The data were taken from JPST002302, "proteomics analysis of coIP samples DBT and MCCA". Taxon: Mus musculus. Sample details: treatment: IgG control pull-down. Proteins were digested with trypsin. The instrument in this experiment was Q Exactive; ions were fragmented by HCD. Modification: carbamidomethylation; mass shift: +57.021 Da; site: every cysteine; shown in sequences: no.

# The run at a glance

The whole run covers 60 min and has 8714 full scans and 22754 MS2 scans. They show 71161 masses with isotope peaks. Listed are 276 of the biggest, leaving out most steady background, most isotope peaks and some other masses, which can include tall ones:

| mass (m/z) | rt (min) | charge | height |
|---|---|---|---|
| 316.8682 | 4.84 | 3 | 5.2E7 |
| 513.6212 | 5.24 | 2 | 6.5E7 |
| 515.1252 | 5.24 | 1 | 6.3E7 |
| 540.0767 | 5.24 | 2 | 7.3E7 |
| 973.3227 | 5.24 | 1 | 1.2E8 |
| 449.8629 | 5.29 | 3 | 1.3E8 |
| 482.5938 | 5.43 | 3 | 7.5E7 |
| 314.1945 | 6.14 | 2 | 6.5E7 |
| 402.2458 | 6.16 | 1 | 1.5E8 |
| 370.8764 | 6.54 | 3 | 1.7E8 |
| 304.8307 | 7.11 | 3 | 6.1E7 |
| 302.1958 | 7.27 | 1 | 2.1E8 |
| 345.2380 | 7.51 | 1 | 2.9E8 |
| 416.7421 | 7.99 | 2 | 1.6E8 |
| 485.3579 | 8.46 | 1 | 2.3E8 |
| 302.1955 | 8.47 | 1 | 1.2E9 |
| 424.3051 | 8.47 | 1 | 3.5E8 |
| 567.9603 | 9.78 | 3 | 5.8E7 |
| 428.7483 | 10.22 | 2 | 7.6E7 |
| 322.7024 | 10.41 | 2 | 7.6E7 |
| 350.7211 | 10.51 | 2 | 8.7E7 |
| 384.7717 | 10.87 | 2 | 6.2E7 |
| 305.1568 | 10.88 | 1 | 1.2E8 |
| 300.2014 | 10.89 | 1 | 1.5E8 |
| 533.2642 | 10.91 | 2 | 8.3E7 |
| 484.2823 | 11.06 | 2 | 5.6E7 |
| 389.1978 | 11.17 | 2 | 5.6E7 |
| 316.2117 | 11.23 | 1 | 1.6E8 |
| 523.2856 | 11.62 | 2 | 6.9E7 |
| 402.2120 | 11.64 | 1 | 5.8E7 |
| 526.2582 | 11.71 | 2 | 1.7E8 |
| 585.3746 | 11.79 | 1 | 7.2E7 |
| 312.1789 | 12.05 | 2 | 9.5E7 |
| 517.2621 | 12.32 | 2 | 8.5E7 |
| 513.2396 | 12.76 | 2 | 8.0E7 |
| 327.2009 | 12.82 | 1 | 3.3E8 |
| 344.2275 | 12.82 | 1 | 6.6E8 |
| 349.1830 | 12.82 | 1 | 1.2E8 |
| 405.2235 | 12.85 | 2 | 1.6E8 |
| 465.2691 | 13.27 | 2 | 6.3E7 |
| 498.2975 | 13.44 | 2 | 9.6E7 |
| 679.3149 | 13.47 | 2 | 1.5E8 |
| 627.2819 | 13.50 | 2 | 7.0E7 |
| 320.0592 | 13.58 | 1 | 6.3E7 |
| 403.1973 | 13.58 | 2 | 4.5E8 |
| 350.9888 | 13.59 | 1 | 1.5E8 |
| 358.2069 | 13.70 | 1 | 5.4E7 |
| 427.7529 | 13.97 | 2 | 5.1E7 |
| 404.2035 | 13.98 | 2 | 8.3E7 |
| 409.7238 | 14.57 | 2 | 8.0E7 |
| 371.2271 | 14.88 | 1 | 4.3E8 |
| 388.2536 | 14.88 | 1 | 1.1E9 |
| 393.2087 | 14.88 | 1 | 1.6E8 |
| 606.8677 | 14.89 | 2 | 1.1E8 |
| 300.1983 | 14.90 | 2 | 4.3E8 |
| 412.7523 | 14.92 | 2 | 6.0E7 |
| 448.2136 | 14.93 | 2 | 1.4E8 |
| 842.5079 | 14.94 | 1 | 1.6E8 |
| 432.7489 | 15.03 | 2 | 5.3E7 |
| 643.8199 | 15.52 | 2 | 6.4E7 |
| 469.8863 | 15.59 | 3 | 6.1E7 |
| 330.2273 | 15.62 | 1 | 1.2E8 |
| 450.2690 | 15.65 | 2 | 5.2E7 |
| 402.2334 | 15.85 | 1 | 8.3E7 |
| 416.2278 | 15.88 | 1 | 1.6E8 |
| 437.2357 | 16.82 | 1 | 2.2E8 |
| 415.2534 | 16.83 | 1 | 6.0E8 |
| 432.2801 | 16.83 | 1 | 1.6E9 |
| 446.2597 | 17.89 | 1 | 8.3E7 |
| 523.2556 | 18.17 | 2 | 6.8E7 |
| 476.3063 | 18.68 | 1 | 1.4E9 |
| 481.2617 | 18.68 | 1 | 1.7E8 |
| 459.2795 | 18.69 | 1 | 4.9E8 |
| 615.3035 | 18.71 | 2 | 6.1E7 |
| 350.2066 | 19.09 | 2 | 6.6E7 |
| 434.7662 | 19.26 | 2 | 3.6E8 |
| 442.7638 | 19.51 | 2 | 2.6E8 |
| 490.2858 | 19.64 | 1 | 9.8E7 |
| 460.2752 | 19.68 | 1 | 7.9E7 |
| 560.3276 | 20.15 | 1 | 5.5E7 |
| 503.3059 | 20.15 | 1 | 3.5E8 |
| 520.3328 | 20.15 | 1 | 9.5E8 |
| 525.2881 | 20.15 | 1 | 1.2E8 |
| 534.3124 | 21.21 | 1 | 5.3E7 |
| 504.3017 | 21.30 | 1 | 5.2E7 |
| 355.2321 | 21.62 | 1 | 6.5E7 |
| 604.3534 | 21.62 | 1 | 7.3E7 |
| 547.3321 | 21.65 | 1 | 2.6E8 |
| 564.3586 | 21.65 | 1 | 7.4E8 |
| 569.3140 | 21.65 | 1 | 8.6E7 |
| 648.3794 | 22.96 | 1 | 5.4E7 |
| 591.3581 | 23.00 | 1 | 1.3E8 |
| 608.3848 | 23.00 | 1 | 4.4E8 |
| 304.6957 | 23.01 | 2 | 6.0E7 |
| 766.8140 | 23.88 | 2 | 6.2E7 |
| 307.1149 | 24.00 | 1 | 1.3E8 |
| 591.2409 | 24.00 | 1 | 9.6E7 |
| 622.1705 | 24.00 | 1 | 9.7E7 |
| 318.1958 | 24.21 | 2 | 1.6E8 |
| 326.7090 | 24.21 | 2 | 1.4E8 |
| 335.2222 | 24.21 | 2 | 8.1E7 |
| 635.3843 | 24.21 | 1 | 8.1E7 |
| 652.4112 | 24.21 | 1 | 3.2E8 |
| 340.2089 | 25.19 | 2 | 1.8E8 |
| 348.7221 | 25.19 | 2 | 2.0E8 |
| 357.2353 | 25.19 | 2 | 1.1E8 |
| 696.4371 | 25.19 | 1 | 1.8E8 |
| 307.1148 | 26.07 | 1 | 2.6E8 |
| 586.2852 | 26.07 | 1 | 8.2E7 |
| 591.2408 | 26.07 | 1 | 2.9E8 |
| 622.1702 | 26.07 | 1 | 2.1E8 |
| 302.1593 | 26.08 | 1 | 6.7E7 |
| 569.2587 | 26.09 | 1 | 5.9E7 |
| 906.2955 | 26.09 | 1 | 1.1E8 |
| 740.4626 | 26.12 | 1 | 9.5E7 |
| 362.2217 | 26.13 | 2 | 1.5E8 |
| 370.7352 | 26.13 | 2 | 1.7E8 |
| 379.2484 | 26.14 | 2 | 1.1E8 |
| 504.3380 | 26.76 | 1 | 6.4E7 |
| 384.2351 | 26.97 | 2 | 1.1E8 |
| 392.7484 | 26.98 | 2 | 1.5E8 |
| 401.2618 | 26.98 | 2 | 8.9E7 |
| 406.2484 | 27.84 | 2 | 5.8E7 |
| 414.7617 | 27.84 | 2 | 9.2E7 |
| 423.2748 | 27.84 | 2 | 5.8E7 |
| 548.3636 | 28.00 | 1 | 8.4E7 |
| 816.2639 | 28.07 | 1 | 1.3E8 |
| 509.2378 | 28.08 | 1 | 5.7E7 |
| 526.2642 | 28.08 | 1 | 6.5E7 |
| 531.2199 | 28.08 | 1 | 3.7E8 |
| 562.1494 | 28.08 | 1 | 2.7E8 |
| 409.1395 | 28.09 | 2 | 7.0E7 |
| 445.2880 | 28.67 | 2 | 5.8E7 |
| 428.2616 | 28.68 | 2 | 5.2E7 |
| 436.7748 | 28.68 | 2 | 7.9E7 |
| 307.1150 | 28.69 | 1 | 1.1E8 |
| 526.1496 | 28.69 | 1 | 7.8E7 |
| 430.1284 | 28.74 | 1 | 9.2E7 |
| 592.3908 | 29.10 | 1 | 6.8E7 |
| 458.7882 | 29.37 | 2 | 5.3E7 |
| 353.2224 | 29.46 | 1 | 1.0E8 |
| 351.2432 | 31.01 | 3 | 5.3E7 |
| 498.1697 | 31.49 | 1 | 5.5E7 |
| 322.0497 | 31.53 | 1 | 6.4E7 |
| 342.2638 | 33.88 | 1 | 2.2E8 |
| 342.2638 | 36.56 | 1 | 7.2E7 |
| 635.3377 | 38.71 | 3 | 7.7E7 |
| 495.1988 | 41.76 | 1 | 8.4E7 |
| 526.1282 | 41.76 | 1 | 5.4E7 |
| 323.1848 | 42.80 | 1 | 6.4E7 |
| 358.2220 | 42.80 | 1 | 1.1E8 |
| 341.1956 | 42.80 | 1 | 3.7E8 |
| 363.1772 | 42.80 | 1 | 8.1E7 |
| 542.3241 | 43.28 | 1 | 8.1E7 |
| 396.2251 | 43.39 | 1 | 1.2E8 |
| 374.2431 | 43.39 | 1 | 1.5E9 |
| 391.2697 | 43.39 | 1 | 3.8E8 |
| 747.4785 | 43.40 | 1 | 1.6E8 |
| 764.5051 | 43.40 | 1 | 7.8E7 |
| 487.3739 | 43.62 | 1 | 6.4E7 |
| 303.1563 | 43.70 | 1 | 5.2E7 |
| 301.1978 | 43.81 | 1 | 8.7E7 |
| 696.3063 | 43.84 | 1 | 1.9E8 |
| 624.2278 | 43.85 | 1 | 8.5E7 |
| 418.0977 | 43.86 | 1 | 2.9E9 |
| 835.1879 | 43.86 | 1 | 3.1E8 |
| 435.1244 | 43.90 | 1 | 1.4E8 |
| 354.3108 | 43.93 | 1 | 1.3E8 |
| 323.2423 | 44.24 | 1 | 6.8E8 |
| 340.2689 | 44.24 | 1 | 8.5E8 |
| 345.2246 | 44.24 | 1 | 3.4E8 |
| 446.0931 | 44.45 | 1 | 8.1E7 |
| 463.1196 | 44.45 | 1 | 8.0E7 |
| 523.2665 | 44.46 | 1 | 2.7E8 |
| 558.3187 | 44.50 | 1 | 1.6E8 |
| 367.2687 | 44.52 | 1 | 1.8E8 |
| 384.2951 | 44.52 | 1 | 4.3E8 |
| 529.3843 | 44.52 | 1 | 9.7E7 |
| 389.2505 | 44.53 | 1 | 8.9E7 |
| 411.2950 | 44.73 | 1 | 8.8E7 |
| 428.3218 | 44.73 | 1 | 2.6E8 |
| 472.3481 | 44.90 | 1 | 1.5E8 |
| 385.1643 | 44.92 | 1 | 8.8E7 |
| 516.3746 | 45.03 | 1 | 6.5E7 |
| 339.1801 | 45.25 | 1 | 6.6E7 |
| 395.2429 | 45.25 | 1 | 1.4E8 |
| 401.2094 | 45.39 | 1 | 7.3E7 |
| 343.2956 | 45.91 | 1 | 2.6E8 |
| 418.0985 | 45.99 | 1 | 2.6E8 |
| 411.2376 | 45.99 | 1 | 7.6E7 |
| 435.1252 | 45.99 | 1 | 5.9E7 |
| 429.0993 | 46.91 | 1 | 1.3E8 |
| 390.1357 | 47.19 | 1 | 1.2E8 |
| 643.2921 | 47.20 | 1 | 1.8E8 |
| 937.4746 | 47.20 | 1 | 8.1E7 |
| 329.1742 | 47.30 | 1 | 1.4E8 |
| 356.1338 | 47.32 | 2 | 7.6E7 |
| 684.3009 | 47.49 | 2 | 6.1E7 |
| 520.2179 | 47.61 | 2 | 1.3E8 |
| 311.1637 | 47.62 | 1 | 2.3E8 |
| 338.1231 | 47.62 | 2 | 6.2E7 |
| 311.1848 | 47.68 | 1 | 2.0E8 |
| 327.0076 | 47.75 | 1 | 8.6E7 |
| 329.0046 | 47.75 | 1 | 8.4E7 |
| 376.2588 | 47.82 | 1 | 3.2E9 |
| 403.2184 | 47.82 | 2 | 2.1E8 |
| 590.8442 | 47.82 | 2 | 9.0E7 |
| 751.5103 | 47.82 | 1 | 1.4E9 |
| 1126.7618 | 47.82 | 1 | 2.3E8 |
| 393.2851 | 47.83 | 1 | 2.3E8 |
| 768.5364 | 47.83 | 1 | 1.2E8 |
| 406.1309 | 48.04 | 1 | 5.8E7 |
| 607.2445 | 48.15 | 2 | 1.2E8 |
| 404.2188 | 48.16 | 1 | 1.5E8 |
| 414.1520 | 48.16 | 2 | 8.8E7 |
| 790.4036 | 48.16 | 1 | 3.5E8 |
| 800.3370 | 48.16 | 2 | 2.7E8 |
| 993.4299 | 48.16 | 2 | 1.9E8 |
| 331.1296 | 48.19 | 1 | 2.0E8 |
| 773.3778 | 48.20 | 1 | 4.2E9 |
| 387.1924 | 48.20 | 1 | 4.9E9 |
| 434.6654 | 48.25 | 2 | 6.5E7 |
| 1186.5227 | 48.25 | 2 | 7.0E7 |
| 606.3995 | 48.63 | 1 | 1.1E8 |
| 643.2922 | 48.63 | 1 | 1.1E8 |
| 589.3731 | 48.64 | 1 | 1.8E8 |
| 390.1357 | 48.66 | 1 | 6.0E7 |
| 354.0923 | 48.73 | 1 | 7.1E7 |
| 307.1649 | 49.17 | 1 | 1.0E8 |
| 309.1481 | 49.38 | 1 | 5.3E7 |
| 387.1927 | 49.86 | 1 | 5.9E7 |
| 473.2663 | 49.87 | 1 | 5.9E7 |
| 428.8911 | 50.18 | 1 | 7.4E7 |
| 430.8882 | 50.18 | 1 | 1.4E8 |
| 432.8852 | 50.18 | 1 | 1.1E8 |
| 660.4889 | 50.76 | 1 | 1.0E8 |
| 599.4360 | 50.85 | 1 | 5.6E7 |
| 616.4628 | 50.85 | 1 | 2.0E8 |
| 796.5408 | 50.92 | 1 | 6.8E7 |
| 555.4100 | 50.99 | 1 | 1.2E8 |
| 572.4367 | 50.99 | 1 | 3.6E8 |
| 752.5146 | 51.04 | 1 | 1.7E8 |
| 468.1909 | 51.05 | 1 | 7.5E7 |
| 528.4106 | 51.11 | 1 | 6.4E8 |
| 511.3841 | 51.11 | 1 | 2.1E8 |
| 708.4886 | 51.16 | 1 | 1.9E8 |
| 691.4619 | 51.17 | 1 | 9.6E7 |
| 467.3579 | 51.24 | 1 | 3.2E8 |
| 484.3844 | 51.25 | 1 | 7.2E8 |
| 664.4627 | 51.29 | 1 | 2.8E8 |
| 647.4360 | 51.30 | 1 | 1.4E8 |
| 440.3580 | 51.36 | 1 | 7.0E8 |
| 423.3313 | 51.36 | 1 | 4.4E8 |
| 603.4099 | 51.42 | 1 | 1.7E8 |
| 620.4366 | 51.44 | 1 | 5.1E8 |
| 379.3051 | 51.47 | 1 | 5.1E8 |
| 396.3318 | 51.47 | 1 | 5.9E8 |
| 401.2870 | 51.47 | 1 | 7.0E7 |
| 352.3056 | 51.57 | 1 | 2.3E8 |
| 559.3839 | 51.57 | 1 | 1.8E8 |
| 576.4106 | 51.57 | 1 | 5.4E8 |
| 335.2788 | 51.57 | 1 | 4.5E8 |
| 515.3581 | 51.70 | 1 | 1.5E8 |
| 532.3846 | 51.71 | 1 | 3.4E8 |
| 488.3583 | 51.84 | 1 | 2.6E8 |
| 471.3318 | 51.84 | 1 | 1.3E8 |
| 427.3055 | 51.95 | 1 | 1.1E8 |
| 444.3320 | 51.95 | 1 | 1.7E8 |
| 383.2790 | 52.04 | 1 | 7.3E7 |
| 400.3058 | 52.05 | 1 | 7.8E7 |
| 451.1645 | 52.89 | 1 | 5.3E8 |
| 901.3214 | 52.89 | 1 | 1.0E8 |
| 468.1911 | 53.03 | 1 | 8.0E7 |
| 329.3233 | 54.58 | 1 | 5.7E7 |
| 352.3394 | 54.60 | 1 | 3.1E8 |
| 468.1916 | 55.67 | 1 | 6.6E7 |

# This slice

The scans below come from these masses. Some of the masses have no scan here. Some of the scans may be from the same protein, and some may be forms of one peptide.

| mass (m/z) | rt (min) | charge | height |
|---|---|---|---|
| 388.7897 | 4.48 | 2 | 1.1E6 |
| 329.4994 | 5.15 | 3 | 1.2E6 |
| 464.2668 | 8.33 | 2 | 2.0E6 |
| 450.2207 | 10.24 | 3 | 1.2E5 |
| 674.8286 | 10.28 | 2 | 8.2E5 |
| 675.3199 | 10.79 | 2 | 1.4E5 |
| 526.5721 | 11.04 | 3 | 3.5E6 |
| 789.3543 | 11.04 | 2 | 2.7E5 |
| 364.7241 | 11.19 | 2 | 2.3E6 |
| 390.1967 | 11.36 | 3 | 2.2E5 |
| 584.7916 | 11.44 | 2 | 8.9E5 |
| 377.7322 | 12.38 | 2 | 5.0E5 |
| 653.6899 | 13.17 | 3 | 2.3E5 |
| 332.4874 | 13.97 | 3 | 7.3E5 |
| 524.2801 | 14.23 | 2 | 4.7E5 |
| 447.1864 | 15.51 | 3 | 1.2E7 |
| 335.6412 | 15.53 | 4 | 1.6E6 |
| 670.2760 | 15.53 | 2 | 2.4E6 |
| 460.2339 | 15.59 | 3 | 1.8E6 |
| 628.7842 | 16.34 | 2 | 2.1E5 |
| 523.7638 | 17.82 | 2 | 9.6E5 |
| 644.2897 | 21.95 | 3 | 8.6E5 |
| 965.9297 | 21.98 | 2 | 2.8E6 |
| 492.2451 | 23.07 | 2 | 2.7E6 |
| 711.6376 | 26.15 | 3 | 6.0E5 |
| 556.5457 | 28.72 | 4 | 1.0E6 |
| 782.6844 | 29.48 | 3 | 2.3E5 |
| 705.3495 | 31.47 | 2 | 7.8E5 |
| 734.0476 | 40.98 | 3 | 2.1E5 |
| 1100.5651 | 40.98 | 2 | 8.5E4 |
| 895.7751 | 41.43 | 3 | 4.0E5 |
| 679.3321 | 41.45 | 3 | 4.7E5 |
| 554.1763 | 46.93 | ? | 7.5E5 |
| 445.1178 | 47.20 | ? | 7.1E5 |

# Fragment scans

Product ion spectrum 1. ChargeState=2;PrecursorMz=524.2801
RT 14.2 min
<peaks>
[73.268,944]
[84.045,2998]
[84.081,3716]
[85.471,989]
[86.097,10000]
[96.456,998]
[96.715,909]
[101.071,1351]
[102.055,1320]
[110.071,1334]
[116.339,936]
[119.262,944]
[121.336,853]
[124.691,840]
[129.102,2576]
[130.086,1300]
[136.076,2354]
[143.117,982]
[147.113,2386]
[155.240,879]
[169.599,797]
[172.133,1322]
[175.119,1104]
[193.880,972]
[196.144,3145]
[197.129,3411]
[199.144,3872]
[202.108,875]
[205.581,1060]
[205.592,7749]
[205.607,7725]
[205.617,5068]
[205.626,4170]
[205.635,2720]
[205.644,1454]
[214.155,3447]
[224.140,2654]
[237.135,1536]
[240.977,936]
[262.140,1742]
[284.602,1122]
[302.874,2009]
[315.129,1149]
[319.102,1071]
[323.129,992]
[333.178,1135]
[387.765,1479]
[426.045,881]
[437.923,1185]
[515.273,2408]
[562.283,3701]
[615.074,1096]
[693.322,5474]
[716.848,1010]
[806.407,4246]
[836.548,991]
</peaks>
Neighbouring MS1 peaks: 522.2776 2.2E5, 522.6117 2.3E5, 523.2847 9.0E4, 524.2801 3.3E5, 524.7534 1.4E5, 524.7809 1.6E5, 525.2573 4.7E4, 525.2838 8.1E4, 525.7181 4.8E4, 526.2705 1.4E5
What each peak is: 147.113 is y(1) +K | 262.140 is y(2) +D | 333.178 is y(3) +A | 562.283 is y(5) +TQ | 693.322 is y(6) +M | 806.407 is y(7) +L | 129.102 is y(1)-H2O | 130.086 is y(1)-NH3 | 224.140 is b(2)-H2O | 101.071 is a(1) | 214.155 is a(2) | 515.273 is prec-H2O++ | 315.129 is int. QAD | 84.045 is immonium Q-NH3 | 84.081 is immonium K-NH3 | 86.097 is immonium L/I
Putative IDs: {"QLLMTQADK": "99%"}

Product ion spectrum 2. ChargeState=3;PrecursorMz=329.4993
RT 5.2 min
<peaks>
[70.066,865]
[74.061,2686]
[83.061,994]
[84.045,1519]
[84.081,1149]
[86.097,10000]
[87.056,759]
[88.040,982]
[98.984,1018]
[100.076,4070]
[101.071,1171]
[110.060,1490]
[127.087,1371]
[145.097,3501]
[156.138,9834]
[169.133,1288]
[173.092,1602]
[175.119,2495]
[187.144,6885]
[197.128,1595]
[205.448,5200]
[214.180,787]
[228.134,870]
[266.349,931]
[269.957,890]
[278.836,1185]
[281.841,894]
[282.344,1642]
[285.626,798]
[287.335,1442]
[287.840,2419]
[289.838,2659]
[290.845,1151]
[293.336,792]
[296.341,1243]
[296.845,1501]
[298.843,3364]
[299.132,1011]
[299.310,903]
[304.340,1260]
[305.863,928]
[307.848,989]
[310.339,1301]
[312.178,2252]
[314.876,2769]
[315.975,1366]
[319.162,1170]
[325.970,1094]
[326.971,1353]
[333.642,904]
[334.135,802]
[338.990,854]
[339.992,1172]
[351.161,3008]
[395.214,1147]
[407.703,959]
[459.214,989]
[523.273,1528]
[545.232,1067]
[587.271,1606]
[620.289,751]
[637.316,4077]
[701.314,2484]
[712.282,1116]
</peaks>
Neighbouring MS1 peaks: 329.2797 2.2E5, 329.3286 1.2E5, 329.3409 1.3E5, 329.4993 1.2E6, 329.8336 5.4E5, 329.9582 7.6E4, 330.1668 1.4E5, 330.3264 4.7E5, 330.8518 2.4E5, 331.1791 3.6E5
What each peak is: 175.119 is y(1) +R | 312.178 is y(2) +H | 459.214 is y(3) +M[Oxidation] | 587.271 is y(4) +Q | 701.314 is y(5) +N | 351.161 is y(5)++ | 407.703 is y(6)++ +L | 173.092 is b(2) +AT | 395.214 is y(3)-CH4SO | 523.273 is y(4)-CH4SO | 285.626 is y(4)-NH3++ | 637.316 is y(5)-CH4SO | 319.162 is y(5)-CH4SO++ | 145.097 is a(2) | 74.061 is immonium T | 84.045 is immonium Q-NH3 | 86.097 is immonium L/I | 87.056 is immonium N | 101.071 is immonium Q
Putative IDs: {"ATLNQM[Oxidation]HR": "99%"}

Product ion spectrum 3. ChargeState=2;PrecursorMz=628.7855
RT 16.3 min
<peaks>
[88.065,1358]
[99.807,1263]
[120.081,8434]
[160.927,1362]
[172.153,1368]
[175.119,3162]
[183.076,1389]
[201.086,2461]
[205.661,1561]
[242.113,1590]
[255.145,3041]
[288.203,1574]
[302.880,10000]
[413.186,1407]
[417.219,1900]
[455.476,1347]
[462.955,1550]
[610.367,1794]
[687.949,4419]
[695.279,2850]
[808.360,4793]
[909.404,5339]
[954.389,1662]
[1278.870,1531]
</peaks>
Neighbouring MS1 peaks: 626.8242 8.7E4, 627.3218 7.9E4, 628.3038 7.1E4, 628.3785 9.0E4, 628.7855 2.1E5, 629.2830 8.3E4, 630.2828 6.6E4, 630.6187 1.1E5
What each peak is: 175.119 is y(1) +R | 417.219 is y(3) +QN | 695.279 is y(5) +M[Dioxidation]D | 808.360 is y(6) +I | 909.404 is y(7) +T | 201.086 is b(2) +EA | 183.076 is b(2)-H2O | 120.081 is immonium F
Putative IDs: {"EAFTIM[Dioxidation]DQNR": "90%"}

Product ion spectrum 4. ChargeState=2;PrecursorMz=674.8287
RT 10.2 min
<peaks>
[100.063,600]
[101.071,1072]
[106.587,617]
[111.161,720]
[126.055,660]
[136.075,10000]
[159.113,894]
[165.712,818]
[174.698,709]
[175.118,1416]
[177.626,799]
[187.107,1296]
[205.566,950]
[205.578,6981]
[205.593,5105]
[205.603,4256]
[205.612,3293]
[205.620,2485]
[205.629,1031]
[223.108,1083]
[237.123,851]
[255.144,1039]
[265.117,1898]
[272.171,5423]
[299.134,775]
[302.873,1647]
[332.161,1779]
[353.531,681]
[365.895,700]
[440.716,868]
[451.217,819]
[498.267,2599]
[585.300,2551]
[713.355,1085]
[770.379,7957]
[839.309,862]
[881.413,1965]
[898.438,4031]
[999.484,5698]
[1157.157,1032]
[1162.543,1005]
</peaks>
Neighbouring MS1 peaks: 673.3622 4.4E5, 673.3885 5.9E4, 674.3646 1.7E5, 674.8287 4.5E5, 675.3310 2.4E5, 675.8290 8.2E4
What each peak is: 175.118 is y(1) +R | 272.171 is y(2) +P | 498.267 is y(4) +PE | 585.300 is y(5) +S | 713.355 is y(6) +Q | 770.379 is y(7) +G | 898.438 is y(8) +Q | 999.484 is y(9) +T | 1162.543 is y(10) +Y | 187.107 is b(2) +VS | 451.217 is b(4) +YT | 255.144 is y(2)-NH3 | 881.413 is y(8)-NH3 | 440.716 is y(8)-H2O++ | 332.161 is b(3)-H2O | 159.113 is a(2) | 237.123 is int. YT-CO | 265.117 is int. YT | 101.071 is immonium Q | 136.075 is immonium Y
Putative IDs: {"VSYTQGQSPEPR": "99%"}

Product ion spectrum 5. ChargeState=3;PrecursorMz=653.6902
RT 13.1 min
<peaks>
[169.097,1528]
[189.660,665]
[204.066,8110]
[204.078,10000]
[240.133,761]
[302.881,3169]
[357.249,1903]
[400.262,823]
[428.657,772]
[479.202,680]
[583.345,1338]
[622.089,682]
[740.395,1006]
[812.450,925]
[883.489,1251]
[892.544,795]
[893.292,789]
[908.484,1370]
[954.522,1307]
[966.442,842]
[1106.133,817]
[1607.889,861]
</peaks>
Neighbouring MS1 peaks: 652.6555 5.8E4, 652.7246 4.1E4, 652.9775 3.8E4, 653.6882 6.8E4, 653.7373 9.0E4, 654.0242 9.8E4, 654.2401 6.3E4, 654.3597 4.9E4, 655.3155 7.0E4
What each peak is: 357.249 is y(3) +PLK | 583.345 is y(5) +PE | 812.450 is y(8) +SAA | 883.489 is y(9) +A | 954.522 is y(10) +A | 740.395 is b(8) | 908.484 is b(10) +PA | 240.133 is int. PAA
Putative IDs: {"ETAKPAAAPAPAASAAPEPLK": "90%"}

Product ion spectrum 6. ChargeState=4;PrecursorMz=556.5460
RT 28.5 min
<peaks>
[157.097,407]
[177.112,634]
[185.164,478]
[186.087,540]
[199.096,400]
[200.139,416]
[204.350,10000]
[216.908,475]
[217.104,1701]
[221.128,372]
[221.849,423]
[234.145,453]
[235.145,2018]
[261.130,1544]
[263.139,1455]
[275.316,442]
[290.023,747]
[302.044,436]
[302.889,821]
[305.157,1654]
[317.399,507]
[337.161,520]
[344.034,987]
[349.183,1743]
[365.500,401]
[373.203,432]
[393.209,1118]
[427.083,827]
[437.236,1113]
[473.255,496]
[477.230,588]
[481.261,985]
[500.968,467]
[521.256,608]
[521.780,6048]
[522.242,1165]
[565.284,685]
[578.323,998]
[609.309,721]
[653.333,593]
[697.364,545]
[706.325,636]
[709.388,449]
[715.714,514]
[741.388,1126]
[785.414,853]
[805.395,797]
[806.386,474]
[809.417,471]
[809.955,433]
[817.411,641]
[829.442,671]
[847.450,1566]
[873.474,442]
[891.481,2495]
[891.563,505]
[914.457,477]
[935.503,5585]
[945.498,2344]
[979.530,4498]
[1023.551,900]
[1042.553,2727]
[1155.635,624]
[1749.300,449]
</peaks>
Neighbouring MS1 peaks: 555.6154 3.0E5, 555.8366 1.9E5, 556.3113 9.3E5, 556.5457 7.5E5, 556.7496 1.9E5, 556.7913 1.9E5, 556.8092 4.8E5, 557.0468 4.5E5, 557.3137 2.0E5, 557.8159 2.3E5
What each peak is: 234.145 is y(2) +SK | 477.230 is y(9)++ | 785.414 is b(7) | 1042.553 is b(10) +VTG | 1155.635 is b(11) +L
Putative IDs: {"LQVELDSVTGLLSQSDSKSSK via the M+2 peak": "25%"}

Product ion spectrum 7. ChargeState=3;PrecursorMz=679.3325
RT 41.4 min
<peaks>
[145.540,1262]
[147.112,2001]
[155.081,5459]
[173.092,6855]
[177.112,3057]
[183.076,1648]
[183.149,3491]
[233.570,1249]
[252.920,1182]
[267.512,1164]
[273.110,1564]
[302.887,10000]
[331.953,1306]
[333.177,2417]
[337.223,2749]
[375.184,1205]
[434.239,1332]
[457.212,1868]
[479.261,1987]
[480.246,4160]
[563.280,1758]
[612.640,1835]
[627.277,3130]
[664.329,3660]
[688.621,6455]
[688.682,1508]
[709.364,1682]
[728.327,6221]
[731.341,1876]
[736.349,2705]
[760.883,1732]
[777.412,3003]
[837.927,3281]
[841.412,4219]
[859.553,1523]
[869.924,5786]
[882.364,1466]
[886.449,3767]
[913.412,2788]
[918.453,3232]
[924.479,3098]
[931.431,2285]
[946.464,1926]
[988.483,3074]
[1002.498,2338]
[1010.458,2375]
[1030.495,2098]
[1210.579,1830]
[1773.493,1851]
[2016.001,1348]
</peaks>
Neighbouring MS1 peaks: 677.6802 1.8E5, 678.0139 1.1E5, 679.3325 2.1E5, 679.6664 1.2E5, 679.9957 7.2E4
What each peak is: none
Putative IDs: unidentified

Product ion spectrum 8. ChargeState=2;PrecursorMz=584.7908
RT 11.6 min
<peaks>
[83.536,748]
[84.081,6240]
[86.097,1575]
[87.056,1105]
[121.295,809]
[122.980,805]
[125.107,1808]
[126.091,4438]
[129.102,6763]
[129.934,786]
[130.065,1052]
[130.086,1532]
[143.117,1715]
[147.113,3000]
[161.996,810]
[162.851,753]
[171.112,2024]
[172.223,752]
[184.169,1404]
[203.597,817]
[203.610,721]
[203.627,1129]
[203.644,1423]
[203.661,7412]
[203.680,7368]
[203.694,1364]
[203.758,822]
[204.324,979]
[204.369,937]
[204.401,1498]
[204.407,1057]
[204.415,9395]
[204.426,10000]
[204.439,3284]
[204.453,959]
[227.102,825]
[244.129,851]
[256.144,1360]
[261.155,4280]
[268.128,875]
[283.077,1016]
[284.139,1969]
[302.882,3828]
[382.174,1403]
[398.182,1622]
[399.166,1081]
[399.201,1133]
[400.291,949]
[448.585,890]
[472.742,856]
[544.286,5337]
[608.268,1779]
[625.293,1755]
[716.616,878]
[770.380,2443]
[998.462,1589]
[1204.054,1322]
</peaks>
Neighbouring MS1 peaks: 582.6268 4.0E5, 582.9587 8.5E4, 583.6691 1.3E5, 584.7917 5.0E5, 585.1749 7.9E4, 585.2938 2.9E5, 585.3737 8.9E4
What each peak is: 147.113 is y(1) +K | 261.155 is y(2) +N | 544.286 is y(4) +PW | 770.380 is y(6) +PE | 998.462 is y(8) +NN | 171.112 is b(1) +[Acetyl]-K | 399.201 is b(3) +NN | 625.293 is b(5) +PE | 129.102 is y(1)-H2O | 130.086 is y(1)-NH3 | 244.129 is y(2)-NH3 | 268.128 is b(2)-NH3 | 382.174 is b(3)-NH3 | 608.268 is b(5)-NH3 | 143.117 is a(1) | 398.182 is int. PWN | 84.081 is immonium K-NH3 | 87.056 is immonium N
Putative IDs: {"[Acetyl]-KNNPEPWNK": "90%"}

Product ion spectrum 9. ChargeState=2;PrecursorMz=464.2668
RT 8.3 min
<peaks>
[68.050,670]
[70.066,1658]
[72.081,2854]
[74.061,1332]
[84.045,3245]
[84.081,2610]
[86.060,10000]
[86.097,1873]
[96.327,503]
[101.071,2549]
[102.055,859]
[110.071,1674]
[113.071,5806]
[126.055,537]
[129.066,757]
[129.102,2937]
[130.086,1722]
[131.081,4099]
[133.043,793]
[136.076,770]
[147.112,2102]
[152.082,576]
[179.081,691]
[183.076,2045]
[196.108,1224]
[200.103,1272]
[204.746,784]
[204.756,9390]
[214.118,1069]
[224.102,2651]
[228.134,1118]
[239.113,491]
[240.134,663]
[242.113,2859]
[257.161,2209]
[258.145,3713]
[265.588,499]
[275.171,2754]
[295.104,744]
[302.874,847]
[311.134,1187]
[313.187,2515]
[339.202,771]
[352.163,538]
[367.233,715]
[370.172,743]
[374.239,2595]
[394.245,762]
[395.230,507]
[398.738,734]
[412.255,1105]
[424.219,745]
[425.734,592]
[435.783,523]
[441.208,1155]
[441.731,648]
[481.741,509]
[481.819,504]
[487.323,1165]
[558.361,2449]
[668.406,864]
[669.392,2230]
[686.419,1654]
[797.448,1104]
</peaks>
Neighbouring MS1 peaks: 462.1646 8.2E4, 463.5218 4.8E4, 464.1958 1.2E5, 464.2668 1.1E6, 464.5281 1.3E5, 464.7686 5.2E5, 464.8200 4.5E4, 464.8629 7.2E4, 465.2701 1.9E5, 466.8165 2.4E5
What each peak is: 147.112 is y(1) +K | 275.171 is y(2) +Q | 374.239 is y(3) +V | 487.323 is y(4) +L | 558.361 is y(5) +A | 686.419 is y(6) +Q | 242.113 is b(2) +[Acetyl]-AQ | 370.172 is b(3) +Q | 441.208 is b(4) +A | 129.102 is y(1)-H2O | 130.086 is y(1)-NH3 | 257.161 is y(2)-H2O | 258.145 is y(2)-NH3 | 669.392 is y(6)-NH3 | 797.448 is y(7)-NH3 | 224.102 is b(2)-H2O | 352.163 is b(3)-H2O | 86.060 is a(1) | 214.118 is a(2) | 200.103 is int. QA | 228.134 is int. VQ | 313.187 is int. QAL | 412.255 is int. QALV | 72.081 is immonium V | 84.045 is immonium Q-NH3 | 84.081 is immonium K-NH3 | 86.097 is immonium L/I | 101.071 is immonium Q
Putative IDs: {"[Acetyl]-AQQALVQK": "90%"}

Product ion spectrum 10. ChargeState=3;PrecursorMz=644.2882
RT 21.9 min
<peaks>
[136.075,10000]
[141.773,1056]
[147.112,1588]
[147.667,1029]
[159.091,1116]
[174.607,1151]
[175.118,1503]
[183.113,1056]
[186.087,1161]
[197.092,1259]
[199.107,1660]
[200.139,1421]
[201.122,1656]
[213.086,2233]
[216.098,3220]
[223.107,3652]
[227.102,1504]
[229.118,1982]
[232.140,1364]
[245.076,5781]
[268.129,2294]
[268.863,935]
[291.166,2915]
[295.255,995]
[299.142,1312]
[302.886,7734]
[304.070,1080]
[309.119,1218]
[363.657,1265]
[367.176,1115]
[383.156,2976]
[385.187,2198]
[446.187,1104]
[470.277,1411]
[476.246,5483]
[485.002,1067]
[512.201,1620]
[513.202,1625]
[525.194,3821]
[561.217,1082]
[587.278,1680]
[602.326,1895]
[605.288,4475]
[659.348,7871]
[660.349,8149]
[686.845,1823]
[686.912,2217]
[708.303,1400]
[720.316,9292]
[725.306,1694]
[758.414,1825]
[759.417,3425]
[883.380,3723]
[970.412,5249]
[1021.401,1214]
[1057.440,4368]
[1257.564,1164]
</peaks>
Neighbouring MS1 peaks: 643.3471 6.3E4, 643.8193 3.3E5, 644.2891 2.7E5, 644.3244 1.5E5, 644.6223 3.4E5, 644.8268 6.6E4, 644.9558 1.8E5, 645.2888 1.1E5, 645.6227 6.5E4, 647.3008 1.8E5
What each peak is: 147.112 is y(1) +K | 291.166 is y(3) +GS | 476.246 is y(5) +GQ | 605.288 is y(6) +E | 720.316 is y(7) +D | 883.380 is y(8) +Y | 970.412 is y(9) +S | 1057.440 is y(10) +S | 1257.564 is y(12) +SL | 446.187 is b(4) | 561.217 is b(5) +D | 587.278 is y(6)-H2O | 213.086 is b(2)-H2O | 136.075 is immonium Y
Putative IDs: {"[Acetyl]-STNTDLSLSSYDEGQGSK": "99%"}

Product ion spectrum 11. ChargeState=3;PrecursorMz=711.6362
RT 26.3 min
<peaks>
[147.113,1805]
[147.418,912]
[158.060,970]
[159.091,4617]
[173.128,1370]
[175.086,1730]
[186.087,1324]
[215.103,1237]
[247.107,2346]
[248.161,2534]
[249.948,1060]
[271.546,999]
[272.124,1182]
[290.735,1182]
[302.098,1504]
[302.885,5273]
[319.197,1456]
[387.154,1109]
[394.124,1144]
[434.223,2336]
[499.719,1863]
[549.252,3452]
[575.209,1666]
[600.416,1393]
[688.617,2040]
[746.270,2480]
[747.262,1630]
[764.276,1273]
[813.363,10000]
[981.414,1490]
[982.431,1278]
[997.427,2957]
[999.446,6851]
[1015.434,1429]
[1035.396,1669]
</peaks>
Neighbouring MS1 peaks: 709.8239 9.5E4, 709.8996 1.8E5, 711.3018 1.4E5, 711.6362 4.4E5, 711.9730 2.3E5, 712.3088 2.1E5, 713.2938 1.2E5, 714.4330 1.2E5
What each peak is: none
Putative IDs: unidentified

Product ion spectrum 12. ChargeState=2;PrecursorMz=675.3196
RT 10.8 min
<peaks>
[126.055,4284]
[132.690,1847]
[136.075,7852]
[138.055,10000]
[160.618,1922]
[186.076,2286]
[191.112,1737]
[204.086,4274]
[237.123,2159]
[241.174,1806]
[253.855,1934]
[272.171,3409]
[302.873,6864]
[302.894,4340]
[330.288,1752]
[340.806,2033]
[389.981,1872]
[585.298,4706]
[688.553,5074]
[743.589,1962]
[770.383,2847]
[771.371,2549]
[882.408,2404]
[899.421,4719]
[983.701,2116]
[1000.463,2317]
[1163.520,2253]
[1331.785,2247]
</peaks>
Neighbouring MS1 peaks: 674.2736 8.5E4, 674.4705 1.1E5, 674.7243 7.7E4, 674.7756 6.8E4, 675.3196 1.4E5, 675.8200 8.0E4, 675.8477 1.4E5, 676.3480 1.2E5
Compared with scan 4, this peptide measures about 0.98 Da heavier. The peaks in common include scan 4's y(2) and y(5). Shifted by that mass: that scan's y(7) to 771.371, y(8) to 899.421, y(9) to 1000.463, y(10) to 1163.520.
What each peak is: 272.171 is y(2) +PR | 585.298 is y(5) +SPE | 771.371 is y(7) +GQ[Deamidated] | 899.421 is y(8) +Q | 1000.463 is y(9) +T | 1163.520 is y(10) +Y | 136.075 is immonium Y
Putative IDs: {"VSYTQGQ[Deamidated]SPEPR": "75%", "VSYTQ[Deamidated]GQSPEPR": "25%"}

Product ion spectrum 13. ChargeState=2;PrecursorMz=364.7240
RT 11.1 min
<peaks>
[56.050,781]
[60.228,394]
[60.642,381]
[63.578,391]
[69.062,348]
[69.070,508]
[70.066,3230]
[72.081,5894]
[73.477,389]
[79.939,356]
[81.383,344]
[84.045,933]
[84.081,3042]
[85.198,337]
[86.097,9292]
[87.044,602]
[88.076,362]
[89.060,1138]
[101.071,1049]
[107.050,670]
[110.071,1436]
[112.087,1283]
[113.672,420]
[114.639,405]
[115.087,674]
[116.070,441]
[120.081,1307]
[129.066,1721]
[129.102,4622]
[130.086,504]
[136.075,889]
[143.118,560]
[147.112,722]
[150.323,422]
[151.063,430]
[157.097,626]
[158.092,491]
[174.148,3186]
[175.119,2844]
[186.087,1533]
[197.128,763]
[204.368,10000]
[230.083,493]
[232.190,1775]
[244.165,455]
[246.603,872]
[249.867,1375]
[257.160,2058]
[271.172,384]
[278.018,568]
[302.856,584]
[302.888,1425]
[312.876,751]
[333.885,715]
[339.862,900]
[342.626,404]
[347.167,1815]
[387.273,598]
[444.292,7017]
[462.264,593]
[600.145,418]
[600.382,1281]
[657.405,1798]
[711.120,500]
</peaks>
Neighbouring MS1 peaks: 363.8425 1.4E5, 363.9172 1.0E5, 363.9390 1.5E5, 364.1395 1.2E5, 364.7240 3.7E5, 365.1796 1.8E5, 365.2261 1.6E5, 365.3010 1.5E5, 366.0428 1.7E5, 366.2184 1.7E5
What each peak is: 175.119 is y(1) +R | 387.273 is y(3) +LV | 444.292 is y(4) +G | 600.382 is y(6) +GV | 657.405 is y(7) +G | 129.066 is b(2) +AG | 186.087 is b(3) +G | 257.160 is y(2)-NH3 | 101.071 is a(2) | 158.092 is a(3) | 72.081 is immonium V | 86.097 is immonium L/I | 112.087 is immonium R-NH3
Putative IDs: {"AGGVGLVR": "98%"}

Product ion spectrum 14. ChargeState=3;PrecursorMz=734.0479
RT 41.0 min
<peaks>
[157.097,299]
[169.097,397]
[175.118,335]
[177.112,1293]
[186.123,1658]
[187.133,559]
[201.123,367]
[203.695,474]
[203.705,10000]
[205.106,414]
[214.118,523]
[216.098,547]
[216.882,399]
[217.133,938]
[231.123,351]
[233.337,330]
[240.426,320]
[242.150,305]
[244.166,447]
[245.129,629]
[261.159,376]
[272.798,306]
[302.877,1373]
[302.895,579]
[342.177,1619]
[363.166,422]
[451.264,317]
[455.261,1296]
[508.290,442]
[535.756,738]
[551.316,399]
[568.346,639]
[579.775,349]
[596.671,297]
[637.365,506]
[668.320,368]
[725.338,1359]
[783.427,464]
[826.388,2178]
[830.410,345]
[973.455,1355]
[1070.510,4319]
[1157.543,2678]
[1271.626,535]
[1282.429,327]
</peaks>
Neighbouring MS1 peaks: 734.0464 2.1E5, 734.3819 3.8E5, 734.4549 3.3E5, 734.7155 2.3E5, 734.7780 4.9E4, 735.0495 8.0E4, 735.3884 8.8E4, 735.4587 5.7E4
What each peak is: 175.118 is y(1) +R | 508.290 is y(4) +IYG | 668.320 is y(5) +C | 725.338 is y(6) +G | 826.388 is y(7) +T | 973.455 is y(8) +F | 1070.510 is y(9) +P | 535.756 is y(9)++ | 1157.543 is y(10) +S | 214.118 is b(2) +NV | 342.177 is b(3) +Q | 455.261 is b(4) +L | 568.346 is b(5) +L | 783.427 is b(7) +SQ | 551.316 is b(5)-NH3 | 637.365 is b(6)-H2O | 186.123 is a(2) | 201.123 is int. LS | 216.098 is int. SQ | 217.133 is int. PF-CO | 242.150 is int. QL | 245.129 is int. PF | 261.159 is int. FI | 363.166 is int. SQF
Putative IDs: {"NVQLLSQFISPFTGCIYGR": "99%"}

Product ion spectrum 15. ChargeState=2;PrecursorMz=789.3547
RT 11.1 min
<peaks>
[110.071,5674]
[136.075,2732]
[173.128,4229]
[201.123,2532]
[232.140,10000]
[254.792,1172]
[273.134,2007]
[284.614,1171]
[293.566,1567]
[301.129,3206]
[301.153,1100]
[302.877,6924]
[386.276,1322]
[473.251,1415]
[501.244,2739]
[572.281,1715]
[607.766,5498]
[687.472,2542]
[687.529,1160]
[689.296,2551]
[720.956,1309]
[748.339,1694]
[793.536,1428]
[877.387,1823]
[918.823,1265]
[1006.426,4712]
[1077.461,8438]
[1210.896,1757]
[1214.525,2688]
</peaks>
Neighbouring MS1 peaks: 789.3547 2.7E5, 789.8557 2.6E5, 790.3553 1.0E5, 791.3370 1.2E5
What each peak is: 232.140 is y(2) +GR | 748.339 is y(6) | 877.387 is y(7) +E | 1006.426 is y(8) +E | 1077.461 is y(9) +A | 1214.525 is y(10) +H | 607.766 is y(10)++ | 689.296 is y(11)++ +Y | 201.123 is b(2) +TV | 501.244 is b(4) +YH | 572.281 is b(5) +A | 173.128 is a(2) | 473.251 is a(4) | 273.134 is int. YH-CO | 301.129 is int. YH | 110.071 is immonium H | 136.075 is immonium Y
Putative IDs: {"TVYHAEEIQCN[Deamidated]GR": "98%"}

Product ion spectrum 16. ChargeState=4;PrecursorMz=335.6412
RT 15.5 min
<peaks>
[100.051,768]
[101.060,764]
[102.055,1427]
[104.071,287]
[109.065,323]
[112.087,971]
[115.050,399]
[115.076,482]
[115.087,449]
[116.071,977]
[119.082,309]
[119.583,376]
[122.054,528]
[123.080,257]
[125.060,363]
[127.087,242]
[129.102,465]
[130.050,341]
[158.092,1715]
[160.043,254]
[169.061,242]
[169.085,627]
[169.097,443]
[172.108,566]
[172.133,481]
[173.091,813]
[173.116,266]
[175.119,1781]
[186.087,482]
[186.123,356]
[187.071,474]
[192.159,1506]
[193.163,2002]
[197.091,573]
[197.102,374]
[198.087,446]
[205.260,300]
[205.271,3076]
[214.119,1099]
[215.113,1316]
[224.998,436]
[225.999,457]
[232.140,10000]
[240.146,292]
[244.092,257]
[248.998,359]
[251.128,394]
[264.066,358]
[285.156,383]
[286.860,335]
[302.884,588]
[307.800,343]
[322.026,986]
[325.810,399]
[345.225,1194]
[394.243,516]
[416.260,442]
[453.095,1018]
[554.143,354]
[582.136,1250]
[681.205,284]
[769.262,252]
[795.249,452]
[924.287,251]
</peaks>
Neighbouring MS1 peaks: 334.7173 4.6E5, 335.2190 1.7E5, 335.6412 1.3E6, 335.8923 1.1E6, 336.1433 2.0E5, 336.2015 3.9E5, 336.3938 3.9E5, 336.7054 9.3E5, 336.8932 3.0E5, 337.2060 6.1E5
What each peak is: 175.119 is y(1) +R | 232.140 is y(2) +G | 345.225 is y(3) +L | 173.116 is y(3)++ | 416.260 is y(4) +A | 214.119 is b(2) +VN | 285.156 is b(3) +A | 453.095 is b(4) +D[Cation:Fe] | 582.136 is b(5) +E | 681.205 is b(6) +V | 795.249 is b(8) +GG | 924.287 is b(9) +E | 158.092 is y(1)-NH3 | 215.113 is y(2)-NH3 | 197.091 is b(2)-NH3 | 186.123 is a(2) | 554.143 is a(5) | 115.050 is int. GG | 169.061 is int. GE-H2O | 186.087 is int. NA | 187.071 is int. GE | 244.092 is int. GGE | 102.055 is immonium E | 112.087 is immonium R-NH3
Putative IDs: {"VNADEVGGEALGR + an iron(III) ion in place of three protons (+52.911 Da) (site open)": "90%"}

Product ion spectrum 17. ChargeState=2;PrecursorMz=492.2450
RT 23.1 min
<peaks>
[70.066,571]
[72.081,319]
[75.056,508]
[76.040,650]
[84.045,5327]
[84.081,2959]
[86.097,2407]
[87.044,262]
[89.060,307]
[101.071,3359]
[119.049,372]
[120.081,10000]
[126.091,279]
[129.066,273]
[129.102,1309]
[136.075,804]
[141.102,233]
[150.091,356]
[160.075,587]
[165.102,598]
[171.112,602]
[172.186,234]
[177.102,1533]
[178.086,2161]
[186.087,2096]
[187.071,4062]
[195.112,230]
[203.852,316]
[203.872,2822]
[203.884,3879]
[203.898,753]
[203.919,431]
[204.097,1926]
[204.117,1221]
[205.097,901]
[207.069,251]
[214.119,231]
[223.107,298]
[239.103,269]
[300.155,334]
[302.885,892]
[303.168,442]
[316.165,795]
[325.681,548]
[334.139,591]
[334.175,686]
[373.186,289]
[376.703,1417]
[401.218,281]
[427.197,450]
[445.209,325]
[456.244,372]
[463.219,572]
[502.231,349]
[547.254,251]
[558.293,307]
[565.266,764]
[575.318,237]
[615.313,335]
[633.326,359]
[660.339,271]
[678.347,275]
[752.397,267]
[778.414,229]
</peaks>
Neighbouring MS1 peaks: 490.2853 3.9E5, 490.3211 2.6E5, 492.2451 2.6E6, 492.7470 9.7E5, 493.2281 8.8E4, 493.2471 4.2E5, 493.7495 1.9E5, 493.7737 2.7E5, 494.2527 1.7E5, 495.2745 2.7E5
What each peak is: 76.040 is y(1) +G | 204.097 is y(2) +Q | 778.414 is y(7) | 334.175 is b(2) +[Acetyl]-YK | 463.219 is b(3) +E | 633.326 is b(5) +LG | 186.087 is y(2)-H2O | 187.071 is y(2)-NH3 | 334.139 is y(3)-NH3 | 316.165 is b(2)-H2O | 445.209 is b(3)-H2O | 558.293 is b(4)-H2O | 615.313 is b(5)-H2O | 178.086 is a(1) | 300.155 is int. ELG | 84.045 is immonium E-H2O | 84.081 is immonium K-NH3 | 86.097 is immonium L/I | 101.071 is immonium Q | 120.081 is immonium F | 136.075 is immonium Y
Putative IDs: {"[Acetyl]-YKELGFQG": "85%"}

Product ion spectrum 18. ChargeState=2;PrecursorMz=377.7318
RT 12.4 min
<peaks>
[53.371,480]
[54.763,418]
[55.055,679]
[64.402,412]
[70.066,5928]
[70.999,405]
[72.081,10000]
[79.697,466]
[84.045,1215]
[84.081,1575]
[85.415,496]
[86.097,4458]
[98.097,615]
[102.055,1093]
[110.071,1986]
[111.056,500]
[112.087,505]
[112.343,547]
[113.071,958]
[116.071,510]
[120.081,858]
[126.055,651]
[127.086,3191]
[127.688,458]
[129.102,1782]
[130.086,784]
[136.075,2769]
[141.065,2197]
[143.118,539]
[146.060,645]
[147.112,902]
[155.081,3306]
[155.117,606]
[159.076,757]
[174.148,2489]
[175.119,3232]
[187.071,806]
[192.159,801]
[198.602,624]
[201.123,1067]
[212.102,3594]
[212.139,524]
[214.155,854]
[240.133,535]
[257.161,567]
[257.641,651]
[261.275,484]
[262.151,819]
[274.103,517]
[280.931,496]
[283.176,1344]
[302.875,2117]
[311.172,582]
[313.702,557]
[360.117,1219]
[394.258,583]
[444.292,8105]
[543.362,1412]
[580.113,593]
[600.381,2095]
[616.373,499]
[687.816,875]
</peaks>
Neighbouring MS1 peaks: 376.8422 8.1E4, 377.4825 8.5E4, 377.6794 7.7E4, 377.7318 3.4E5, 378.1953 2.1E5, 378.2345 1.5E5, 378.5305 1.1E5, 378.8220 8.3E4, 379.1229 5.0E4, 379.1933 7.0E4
Compared with scan 13, the neutral mass is about 26.02 Da heavier. Shared peaks include that scan's y(1), y(4) and y(6). Moved by the same mass: scan 13's b(2) to 155.081, b(3) to 212.102.
What each peak is: 175.119 is y(1) +R | 444.292 is y(4) +GLV | 543.362 is y(5) +V | 600.381 is y(6) +G | 155.081 is b(2) +[Delta:H(2)C(2)]-AG | 212.102 is b(3) +G | 311.172 is b(4) +V | 257.161 is y(2)-NH3 | 70.066 is a(1) | 127.086 is a(2) | 283.176 is a(4) | 72.081 is immonium V | 86.097 is immonium L/I | 112.087 is immonium R-NH3
Putative IDs: {"[Delta:H(2)C(2)]-AGGVGLVR": "90%"}

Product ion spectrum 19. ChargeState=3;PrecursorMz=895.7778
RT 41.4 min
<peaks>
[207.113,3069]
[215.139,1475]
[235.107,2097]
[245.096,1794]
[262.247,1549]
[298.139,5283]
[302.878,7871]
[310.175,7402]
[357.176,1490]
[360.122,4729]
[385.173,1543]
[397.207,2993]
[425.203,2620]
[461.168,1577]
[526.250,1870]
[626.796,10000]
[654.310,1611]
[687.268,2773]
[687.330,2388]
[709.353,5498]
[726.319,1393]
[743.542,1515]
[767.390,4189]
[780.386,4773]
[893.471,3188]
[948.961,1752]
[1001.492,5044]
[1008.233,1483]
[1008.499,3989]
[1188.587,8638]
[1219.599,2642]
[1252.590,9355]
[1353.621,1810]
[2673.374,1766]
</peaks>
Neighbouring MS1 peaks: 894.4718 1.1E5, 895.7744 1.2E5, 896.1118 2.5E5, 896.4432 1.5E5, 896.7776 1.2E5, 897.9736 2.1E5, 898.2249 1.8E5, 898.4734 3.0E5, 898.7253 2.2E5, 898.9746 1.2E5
What each peak is: 310.175 is y(2) +YK | 425.203 is y(3) +D | 709.353 is y(6) +GNI | 780.386 is y(7) +A | 893.471 is y(8) +L | 1008.499 is y(9) +D | 1252.590 is y(11) +PM[Oxidation] | 626.796 is y(11)++ | 1353.621 is y(12) +T | 235.107 is b(2) +FS | 1001.492 is b(9) | 1219.599 is b(11) +FA | 1188.587 is y(11)-CH4SO | 207.113 is a(2) | 215.139 is int. LT | 245.096 is int. PM[Oxidation] | 298.139 is int. PAE | 357.176 is int. VEQ | 360.122 is int. PM[Oxidation]D | 385.173 is int. SPAE | 397.207 is int. PAEV | 461.168 is int. TPM[Oxidation]D | 526.250 is int. PAEVE | 654.310 is int. PAEVEQ
Putative IDs: {"FSPAEVEQLFALTPM[Oxidation]DLAGNIDYK": "90%"}

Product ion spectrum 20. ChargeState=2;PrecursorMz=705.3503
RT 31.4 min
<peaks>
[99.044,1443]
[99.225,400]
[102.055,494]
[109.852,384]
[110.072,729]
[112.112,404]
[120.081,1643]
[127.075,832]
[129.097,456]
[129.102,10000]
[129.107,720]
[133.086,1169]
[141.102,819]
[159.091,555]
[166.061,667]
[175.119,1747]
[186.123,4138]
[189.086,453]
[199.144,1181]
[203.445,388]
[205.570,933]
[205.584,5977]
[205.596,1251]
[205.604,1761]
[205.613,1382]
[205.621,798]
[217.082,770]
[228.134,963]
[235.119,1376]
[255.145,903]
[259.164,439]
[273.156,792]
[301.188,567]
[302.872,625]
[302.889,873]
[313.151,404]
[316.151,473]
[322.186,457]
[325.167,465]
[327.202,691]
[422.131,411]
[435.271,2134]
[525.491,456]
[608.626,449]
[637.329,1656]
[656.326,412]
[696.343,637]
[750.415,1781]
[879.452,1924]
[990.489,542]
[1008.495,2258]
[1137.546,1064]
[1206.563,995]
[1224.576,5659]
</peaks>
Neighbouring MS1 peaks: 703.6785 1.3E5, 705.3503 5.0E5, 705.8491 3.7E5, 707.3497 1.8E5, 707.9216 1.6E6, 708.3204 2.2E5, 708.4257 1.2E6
What each peak is: 175.119 is y(1) +R | 322.186 is y(2) +F | 435.271 is y(3) +L | 637.329 is y(5) +SD | 750.415 is y(6) +L | 879.452 is y(7) +E | 1008.495 is y(8) +E | 1137.546 is y(9) +E | 1224.576 is y(10) +S | 186.123 is b(2) +GK | 273.156 is b(3) +S | 990.489 is y(8)-H2O | 1206.563 is y(10)-H2O | 255.145 is b(3)-H2O | 696.343 is prec-H2O++ | 316.151 is int. LSD | 102.055 is immonium E | 120.081 is immonium F
Putative IDs: {"GKSEEELSDLFR": "99%"}

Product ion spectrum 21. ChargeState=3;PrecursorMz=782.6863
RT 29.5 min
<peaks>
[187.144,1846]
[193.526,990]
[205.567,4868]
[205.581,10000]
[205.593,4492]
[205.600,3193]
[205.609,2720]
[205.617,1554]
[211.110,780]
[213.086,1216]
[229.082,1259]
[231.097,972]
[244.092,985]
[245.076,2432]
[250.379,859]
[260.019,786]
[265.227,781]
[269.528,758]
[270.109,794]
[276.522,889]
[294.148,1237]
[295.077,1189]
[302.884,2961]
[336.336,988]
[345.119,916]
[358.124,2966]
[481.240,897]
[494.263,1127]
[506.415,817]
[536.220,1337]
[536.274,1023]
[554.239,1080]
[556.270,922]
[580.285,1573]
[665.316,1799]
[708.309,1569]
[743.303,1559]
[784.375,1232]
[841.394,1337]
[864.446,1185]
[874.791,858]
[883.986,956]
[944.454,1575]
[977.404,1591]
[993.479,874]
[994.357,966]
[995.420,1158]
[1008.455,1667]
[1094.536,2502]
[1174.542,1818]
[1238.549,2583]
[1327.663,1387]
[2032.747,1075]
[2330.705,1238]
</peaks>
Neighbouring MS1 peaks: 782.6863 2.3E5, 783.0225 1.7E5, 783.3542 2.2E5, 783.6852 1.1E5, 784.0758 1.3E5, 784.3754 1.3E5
What each peak is: 294.148 is y(2) +M[Oxidation]K | 536.274 is y(4) +EL | 665.316 is y(5) +E | 1008.455 is y(8) +DDI | 1238.549 is y(10) +TE | 295.077 is b(2) +MM[Dioxidation] | 536.220 is b(4) +LQ | 708.309 is b(6) +AT | 995.420 is b(9) +GET | 944.454 is y(8)-CH4SO | 1174.542 is y(10)-CH4SO | 977.404 is b(9)-H2O
Putative IDs: {"MM[Dioxidation]LQATGETITEDDIEELM[Oxidation]K": "20%", "M[Dioxidation]MLQATGETITEDDIEELM[Oxidation]K": "20%"}

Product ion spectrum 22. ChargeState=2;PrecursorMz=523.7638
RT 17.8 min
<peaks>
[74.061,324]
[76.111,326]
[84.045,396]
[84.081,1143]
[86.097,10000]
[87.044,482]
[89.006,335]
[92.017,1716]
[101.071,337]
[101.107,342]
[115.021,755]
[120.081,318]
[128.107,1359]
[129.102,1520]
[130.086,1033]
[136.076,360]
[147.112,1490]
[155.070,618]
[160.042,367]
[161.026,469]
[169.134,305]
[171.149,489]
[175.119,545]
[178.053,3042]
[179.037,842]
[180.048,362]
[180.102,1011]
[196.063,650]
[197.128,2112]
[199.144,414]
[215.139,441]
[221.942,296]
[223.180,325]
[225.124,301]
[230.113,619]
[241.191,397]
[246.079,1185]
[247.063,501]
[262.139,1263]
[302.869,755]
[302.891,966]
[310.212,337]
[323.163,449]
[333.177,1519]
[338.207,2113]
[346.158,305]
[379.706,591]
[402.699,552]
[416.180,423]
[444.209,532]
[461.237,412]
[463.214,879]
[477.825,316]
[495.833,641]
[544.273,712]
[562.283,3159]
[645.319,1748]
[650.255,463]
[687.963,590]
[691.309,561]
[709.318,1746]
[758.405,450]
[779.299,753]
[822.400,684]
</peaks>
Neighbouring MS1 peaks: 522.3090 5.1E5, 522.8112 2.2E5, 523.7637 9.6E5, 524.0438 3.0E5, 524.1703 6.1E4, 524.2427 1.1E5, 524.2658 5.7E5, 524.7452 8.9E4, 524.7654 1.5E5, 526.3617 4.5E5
Against scan 1, the neutral mass is about 1.03 Da lighter. Recurring here: scan 1's y(1), y(2), y(3) and y(5).
What each peak is: 147.112 is y(1) +K | 262.139 is y(2) +D | 333.177 is y(3) +A | 461.237 is y(4) +Q | 562.283 is y(5) +T | 709.318 is y(6) +M[Oxidation] | 822.400 is y(7) +L | 225.124 is b(2) +[Gln->pyro-Glu]-QL | 338.207 is b(3) +L | 129.102 is y(1)-H2O | 130.086 is y(1)-NH3 | 444.209 is y(4)-NH3 | 544.273 is y(5)-H2O | 645.319 is y(6)-CH4SO | 691.309 is y(6)-H2O | 346.158 is y(6)-H2O++ | 758.405 is y(7)-CH4SO | 402.699 is y(7)-H2O++ | 84.045 is a(1) | 197.128 is a(2) | 310.212 is a(3) | 230.113 is int. TQ | 416.180 is int. TQAD | 74.061 is immonium T | 84.081 is immonium K-NH3 | 86.097 is immonium L/I | 101.071 is immonium Q | 101.107 is immonium K
Putative IDs: {"[Gln->pyro-Glu]-QLLM[Oxidation]TQADK": "99%"}

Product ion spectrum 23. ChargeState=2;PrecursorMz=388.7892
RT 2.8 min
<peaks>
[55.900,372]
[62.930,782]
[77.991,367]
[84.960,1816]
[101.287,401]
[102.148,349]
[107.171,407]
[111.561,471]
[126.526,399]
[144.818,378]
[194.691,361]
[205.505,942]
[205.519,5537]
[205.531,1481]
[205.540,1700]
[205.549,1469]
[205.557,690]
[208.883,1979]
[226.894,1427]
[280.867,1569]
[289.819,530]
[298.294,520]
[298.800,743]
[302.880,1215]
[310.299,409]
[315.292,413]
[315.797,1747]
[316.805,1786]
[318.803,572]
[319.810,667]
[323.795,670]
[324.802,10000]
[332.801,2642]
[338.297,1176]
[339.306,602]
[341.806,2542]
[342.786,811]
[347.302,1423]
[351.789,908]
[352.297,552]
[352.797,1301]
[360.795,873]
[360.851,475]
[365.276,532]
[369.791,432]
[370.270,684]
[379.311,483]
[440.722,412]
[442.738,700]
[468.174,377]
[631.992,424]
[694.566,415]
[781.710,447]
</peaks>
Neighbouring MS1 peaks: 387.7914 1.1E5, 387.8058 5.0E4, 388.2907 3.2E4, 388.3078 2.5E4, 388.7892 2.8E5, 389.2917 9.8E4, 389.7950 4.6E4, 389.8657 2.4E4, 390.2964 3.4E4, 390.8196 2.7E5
What each peak is: none
Putative IDs: unidentified

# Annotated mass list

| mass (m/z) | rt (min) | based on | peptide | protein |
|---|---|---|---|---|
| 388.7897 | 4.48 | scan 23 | unlabelled | - |
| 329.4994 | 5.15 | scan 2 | ATLNQM[Oxidation]HR | Mrps12 |
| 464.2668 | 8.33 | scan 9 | [Acetyl]-AQQALVQK | Atp5pb |
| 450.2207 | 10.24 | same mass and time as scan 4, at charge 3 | VSYTQGQSPEPR | UPF0598 protein C8orf82 homolog (Q8VE95) |
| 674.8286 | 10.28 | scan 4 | VSYTQGQSPEPR | UPF0598 protein C8orf82 homolog (Q8VE95) |
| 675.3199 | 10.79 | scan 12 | VSYTQGQ[Deamidated]SPEPR (site uncertain) | UPF0598 protein C8orf82 homolog (Q8VE95) |
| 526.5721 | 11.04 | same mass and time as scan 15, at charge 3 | TVYHAEEIQCN[Deamidated]GR | Csrp3 |
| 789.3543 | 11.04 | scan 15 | TVYHAEEIQCN[Deamidated]GR | Csrp3 |
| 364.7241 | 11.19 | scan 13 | AGGVGLVR | UPF0598 protein C8orf82 homolog (Q8VE95) |
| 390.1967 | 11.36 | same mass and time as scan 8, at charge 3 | [Acetyl]-KNNPEPWNK | Ndufa4 |
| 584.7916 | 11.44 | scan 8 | [Acetyl]-KNNPEPWNK | Ndufa4 |
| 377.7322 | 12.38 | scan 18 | [Delta:H(2)C(2)]-AGGVGLVR | UPF0598 protein C8orf82 homolog (Q8VE95) |
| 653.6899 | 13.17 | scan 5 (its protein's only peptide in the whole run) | ETAKPAAAPAPAASAAPEPLK | Myl4 (rests on one peptide) |
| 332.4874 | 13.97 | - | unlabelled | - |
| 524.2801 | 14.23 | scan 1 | QLLMTQADK | Myl7 |
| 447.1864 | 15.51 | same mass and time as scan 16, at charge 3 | VNADEVGGEALGR + an iron(III) ion in place of three protons (+52.911 Da) (site open) | Hbb-bs |
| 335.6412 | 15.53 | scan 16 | VNADEVGGEALGR with an iron(III) ion in place of three protons (+52.911 Da) (unlocalised) | Hbb-bs |
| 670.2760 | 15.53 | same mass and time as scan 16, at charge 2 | VNADEVGGEALGR plus an iron(III) ion in place of three protons (+52.911 Da), site not determined | Hbb-bs |
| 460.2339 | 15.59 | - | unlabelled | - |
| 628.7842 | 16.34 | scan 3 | EAFTIM[Dioxidation]DQNR | Myl2 (or a close relative) |
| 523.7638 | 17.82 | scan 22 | [Gln->pyro-Glu]-QLLM[Oxidation]TQADK | Myl7 |
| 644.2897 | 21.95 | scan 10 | [Acetyl]-STNTDLSLSSYDEGQGSK | Higd1a |
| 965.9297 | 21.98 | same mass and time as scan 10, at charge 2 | [Acetyl]-STNTDLSLSSYDEGQGSK | Higd1a |
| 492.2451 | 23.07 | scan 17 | [Acetyl]-YKELGFQG | Mb |
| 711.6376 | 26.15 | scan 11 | unlabelled | - |
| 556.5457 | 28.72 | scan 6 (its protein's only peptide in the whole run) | LQVELDSVTGLLSQSDSKSSK via the M+2 peak (only a guess) | Myh9, if the peptide is right (rests on one peptide) |
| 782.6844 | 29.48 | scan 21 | MM[Dioxidation]LQATGETITEDDIEELM[Oxidation]K (only a guess) | Tnnc1, if the peptide is right |
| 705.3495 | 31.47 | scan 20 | GKSEEELSDLFR | Tnnc1 |
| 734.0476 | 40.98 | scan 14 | NVQLLSQFISPFTGCIYGR | Mrps18c |
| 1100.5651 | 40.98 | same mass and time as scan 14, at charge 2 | NVQLLSQFISPFTGCIYGR | Mrps18c |
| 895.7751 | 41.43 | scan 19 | FSPAEVEQLFALTPM[Oxidation]DLAGNIDYK | Myl7 |
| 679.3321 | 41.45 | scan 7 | unlabelled | - |
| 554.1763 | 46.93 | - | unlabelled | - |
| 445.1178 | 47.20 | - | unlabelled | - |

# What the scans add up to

- Scans 1, 19 and 22: 2 peptides of Myosin regulatory light chain 2, atrial isoform (Myl7, Q9QVP4). These scans cover residues 129-161 of its 175 residues.
- Scans 4, 12, 13 and 18: 2 peptides of UPF0598 protein C8orf82 homolog (Q8VE95). These scans cover residues 30-41 and 164-171 of its 218 residues.